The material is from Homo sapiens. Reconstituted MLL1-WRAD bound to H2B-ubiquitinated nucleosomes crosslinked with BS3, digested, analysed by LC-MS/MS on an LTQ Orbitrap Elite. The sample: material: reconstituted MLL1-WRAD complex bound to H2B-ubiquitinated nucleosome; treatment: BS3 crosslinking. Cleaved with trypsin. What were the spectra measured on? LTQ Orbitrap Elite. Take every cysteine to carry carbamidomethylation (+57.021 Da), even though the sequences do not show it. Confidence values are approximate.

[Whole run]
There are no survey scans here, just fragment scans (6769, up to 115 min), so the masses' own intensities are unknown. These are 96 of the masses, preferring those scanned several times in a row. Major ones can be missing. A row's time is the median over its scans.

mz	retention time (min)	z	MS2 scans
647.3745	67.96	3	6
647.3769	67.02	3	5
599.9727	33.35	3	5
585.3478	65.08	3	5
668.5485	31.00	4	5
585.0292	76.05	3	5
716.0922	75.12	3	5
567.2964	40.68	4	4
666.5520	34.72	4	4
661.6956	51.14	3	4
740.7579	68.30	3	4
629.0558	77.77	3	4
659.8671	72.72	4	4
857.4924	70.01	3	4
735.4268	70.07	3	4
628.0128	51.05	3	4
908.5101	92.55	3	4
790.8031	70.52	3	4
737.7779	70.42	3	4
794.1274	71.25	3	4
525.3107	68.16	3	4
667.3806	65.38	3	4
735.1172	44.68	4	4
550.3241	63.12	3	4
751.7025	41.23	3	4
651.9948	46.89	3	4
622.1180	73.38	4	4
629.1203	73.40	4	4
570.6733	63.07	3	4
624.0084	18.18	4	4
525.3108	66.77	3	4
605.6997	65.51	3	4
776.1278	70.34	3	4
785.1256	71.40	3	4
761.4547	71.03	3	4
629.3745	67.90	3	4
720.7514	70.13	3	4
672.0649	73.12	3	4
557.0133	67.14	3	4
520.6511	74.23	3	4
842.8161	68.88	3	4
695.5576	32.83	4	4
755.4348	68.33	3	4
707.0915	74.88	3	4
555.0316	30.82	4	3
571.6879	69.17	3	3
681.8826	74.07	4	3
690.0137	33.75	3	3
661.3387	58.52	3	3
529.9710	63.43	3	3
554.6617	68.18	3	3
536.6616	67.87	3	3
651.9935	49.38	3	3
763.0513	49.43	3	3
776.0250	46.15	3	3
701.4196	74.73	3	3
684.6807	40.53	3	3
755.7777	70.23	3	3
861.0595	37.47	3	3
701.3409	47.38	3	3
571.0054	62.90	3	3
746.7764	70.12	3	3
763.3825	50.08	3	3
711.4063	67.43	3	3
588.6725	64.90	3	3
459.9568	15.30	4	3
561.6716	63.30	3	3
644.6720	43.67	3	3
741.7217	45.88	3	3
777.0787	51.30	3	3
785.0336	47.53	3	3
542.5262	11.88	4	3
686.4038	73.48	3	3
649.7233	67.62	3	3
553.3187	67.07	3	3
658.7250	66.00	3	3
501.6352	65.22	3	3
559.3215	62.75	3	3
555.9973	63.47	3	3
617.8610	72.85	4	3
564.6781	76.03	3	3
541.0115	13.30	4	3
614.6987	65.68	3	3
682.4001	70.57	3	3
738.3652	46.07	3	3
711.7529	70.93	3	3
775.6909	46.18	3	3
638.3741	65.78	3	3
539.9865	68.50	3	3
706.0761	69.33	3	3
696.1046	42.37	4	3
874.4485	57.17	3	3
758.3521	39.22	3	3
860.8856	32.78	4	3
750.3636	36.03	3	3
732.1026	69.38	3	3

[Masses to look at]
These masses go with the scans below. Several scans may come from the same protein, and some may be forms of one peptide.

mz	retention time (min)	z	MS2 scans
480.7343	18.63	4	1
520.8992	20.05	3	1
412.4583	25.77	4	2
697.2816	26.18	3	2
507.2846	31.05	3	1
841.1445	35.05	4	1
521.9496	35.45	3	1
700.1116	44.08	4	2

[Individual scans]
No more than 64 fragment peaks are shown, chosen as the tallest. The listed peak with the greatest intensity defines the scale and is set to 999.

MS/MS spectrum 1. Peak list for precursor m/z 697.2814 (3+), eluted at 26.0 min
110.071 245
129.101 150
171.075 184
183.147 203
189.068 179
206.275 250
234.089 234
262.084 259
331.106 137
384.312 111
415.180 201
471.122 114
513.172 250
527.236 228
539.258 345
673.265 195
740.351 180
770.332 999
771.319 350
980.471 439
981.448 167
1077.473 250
Fragment annotation: 770.332 is y6, 980.471 is y8, 539.258 is y9^2, 262.084 is b2, 110.071 is imm. H, 234.089 is a2, 331.106 is b3-H2O
Peptide matches:
1) CTSCNEM(+15.99)NPPLPSHCNR (90%)

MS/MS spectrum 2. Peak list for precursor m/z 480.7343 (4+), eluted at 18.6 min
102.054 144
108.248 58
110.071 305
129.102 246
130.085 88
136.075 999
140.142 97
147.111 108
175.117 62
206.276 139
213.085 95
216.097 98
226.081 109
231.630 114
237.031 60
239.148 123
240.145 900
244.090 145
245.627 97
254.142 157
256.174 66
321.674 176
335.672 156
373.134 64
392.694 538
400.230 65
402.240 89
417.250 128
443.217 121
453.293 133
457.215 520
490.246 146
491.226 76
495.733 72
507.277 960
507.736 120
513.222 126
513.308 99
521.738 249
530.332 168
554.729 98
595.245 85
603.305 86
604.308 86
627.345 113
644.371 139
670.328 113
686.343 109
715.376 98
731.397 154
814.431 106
Fragment annotation: 136.075 is imm. Y, 507.277 is b4, 392.694 is b6^2, 457.215 is b7^2, 110.071 is imm. H, 521.738 is b8^2, 129.102 is y1-H2O, 530.332 is y4, 254.142 is b4^2, 335.672 is b5^2, 731.397 is y6, 490.246 is b4-NH3, 244.090 is int(NE), 102.054 is imm. E, 644.371 is y5, 417.250 is y3, 513.222 is b8-NH3^2, 239.148 is b2-NH3, 627.345 is y5-NH3, 670.328 is b5, 226.081 is int(NE-H2O), 147.111 is y1, 513.308 is y4-NH3, 216.097 is int(NE-CO), 245.627 is b4-NH3^2, 130.085 is y1-NH3, 595.245 is b9^2, 495.733 is y8-NH3^2, 256.174 is b2, 400.230 is y3-NH3, 373.134 is int(NEE)
Peptide matches:
1) VRNHYNEEM(+15.99)SNLRNK (99%)

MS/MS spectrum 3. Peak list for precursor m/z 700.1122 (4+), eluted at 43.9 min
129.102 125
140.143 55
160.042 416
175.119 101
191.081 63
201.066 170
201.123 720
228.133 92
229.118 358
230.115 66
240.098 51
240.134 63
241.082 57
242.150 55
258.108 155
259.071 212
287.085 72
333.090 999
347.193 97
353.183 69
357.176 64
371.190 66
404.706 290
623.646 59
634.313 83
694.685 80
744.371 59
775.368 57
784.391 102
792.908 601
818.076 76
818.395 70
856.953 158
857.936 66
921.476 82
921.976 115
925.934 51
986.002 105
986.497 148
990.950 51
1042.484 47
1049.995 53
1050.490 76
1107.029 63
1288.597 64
Fragment annotation: 201.123 is a2, 792.908 is y15^2, 229.118 is b2, 856.953 is y16^2, 986.497 is y18^2 13C, 921.976 is y17^2 13C, 986.002 is y18^2, 784.391 is y15-NH3^2, 175.119 is y1, 634.313 is y6, 921.476 is y17^2, 353.183 is int(QEL-H2O), 371.190 is int(QEL), 357.176 is int(VQE)
Peptide matches:
1) DLVQELQEEKPSSSHLVSRPSTSSR with an M+1 precursor (85%)

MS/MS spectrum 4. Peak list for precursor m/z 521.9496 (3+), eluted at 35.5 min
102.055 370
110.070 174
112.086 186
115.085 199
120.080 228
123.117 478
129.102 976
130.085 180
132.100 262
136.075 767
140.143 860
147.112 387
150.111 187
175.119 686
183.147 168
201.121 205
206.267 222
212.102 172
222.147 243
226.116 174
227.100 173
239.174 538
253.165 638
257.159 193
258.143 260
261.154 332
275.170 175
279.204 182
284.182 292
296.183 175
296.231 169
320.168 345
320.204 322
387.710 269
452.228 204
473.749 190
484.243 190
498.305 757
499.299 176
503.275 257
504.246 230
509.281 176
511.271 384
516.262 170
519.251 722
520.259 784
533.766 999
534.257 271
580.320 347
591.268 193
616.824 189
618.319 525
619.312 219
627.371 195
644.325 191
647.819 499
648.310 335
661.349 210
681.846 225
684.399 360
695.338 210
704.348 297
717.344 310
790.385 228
Fragment annotation: 533.766 is y8^2, 136.075 is imm. Y, 498.305 is b4, 519.251 is y4, 175.119 is y1, 253.165 is b2-NH3, 618.319 is y5, 647.819 is y10^2, 102.055 is imm. E, 387.710 is y6^2, 452.228 is y7^2, 112.086 is imm. R-NH3
Peptide matches:
1) LRIDYERVSQER (99%)

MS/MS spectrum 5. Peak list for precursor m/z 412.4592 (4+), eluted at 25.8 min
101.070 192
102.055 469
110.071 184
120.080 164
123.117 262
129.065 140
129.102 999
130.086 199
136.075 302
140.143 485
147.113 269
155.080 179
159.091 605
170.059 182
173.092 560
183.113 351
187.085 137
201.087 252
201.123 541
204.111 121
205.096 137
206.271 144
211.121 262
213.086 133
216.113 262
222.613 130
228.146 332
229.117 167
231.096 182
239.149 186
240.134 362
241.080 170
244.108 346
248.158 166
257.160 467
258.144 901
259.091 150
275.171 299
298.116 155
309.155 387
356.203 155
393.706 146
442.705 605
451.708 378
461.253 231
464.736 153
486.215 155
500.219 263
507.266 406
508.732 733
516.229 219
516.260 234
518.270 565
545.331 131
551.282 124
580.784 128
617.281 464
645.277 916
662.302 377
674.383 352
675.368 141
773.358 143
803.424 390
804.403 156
Fragment annotation: 129.102 is y1-H2O, 645.277 is b5, 258.144 is y2-NH3, 508.732 is b8^2, 159.091 is imm. W, 442.705 is b7-H2O^2, 518.270 is y4, 102.055 is imm. E, 257.160 is y2-H2O, 617.281 is a5, 451.708 is b7^2, 228.146 is b2, 275.171 is y2, 147.113 is y1, 500.219 is b8-NH3^2, 211.121 is b2-NH3, 461.253 is y3, 516.229 is b4, 130.086 is y1-NH3, 101.070 is imm. Q, 356.203 is b3, 222.613 is y3-NH3^2
Peptide matches:
1) ARQCEKENLGWQK (99%)

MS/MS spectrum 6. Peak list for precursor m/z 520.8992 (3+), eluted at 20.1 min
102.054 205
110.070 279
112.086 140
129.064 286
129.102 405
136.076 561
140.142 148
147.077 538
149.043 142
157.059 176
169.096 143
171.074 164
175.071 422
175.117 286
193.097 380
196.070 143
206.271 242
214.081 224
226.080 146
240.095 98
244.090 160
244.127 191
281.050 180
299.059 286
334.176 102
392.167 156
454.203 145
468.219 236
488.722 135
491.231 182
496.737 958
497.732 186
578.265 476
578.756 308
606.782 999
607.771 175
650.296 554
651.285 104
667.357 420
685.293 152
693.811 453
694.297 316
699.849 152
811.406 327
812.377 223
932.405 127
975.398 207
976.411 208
Fragment annotation: 606.782 is y12^2, 496.737 is y10^2, 136.076 is imm. Y, 650.296 is y13^2, 147.077 is a2, 578.265 is y11^2, 693.811 is y14^2, 175.071 is b2, 175.117 is y1, 468.219 is y9^2, 491.231 is y4, 157.059 is b2-H2O, 244.090 is b3-H2O, 392.167 is y3, 685.293 is y14-NH3^2, 112.086 is imm. R-NH3
Peptide matches:
1) SSSSGYGGGSSRVCGR (99%)

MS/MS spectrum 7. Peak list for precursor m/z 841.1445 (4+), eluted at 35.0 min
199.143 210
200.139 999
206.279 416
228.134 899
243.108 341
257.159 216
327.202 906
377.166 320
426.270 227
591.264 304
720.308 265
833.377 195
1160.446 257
Fragment annotation: 200.139 is a2, 327.202 is b3, 228.134 is b2, 243.108 is int(NQ), 591.264 is y6, 720.308 is y7, 426.270 is b4, 257.159 is y2-H2O, 199.143 is int(VV)
Peptide matches:
1) NLVVVNQQESSDSGTSVSENRCHLEGGSDQK with an M+1 precursor (50%)

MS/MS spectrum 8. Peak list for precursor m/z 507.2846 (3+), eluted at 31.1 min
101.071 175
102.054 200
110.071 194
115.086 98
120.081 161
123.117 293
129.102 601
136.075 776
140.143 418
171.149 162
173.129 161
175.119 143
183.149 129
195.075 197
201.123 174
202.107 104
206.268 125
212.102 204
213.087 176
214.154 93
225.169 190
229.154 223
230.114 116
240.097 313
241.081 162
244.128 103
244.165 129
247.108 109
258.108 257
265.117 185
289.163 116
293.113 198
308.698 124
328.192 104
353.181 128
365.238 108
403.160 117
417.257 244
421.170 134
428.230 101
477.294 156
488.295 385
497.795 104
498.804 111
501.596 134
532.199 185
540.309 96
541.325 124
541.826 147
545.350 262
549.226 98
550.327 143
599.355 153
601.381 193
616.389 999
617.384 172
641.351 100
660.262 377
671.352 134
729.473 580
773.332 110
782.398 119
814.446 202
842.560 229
Fragment annotation: 616.389 is y5, 136.075 is imm. Y, 129.102 is y1-H2O, 729.473 is y6, 660.262 is b5-H2O, 240.097 is b2-H2O, 545.350 is y4, 258.108 is b2, 417.257 is y3, 842.560 is y7, 102.054 is imm. E, 293.113 is int(EY), 532.199 is b4-H2O, 265.117 is int(EY-CO), 101.071 is a1, 241.081 is b2-NH3, 477.294 is y8-NH3^2, 599.355 is y5-NH3, 541.826 is y9-H2O^2 13C, 550.327 is y9^2, 421.170 is b3, 541.325 is y9-H2O^2, 308.698 is y5^2, 403.160 is b3-H2O, 230.114 is a2, 365.238 is y6^2
Peptide matches:
1) QEYEQLIAKNRK (90%)

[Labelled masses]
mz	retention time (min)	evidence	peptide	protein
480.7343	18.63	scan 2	VRNHYNEEM(+15.99)SNLRNK	DSP
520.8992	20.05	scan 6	SSSSGYGGGSSRVCGR	KRT9 (or a close relative), a contaminant
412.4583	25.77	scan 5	ARQCEKENLGWQK	DSP
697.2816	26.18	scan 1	CTSCNEM(+15.99)NPPLPSHCNR	MDM2
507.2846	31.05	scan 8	QEYEQLIAKNRK	KRT9 (or a close relative), a contaminant
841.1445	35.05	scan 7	NLVVVNQQESSDSGTSVSENRCHLEGGSDQK with an M+1 precursor (uncertain)	MDM2, if the peptide is right
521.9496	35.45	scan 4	LRIDYERVSQER	DSP
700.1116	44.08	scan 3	DLVQELQEEKPSSSHLVSRPSTSSR with an M+1 precursor	MDM2

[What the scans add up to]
- Scans 1 and 3: 2 peptides of E3 ubiquitin-protein ligase Mdm2 (MDM2, Q00987). These scans cover residues 137-161 and 305-321 of its 491 residues. Scan 7 may belong here too.
- Scans 2, 4 and 5: 3 peptides of Desmoplakin (DSP, P15924). These scans cover residues 1145-1157, 1195-1209 and 1538-1549 of its 2871 residues.
- Scans 6 and 8: 2 peptides of Keratin, type I cytoskeletal 9 (KRT9, P35527), a common contaminant. These scans cover residues 48-63 and 328-339 of its 623 residues.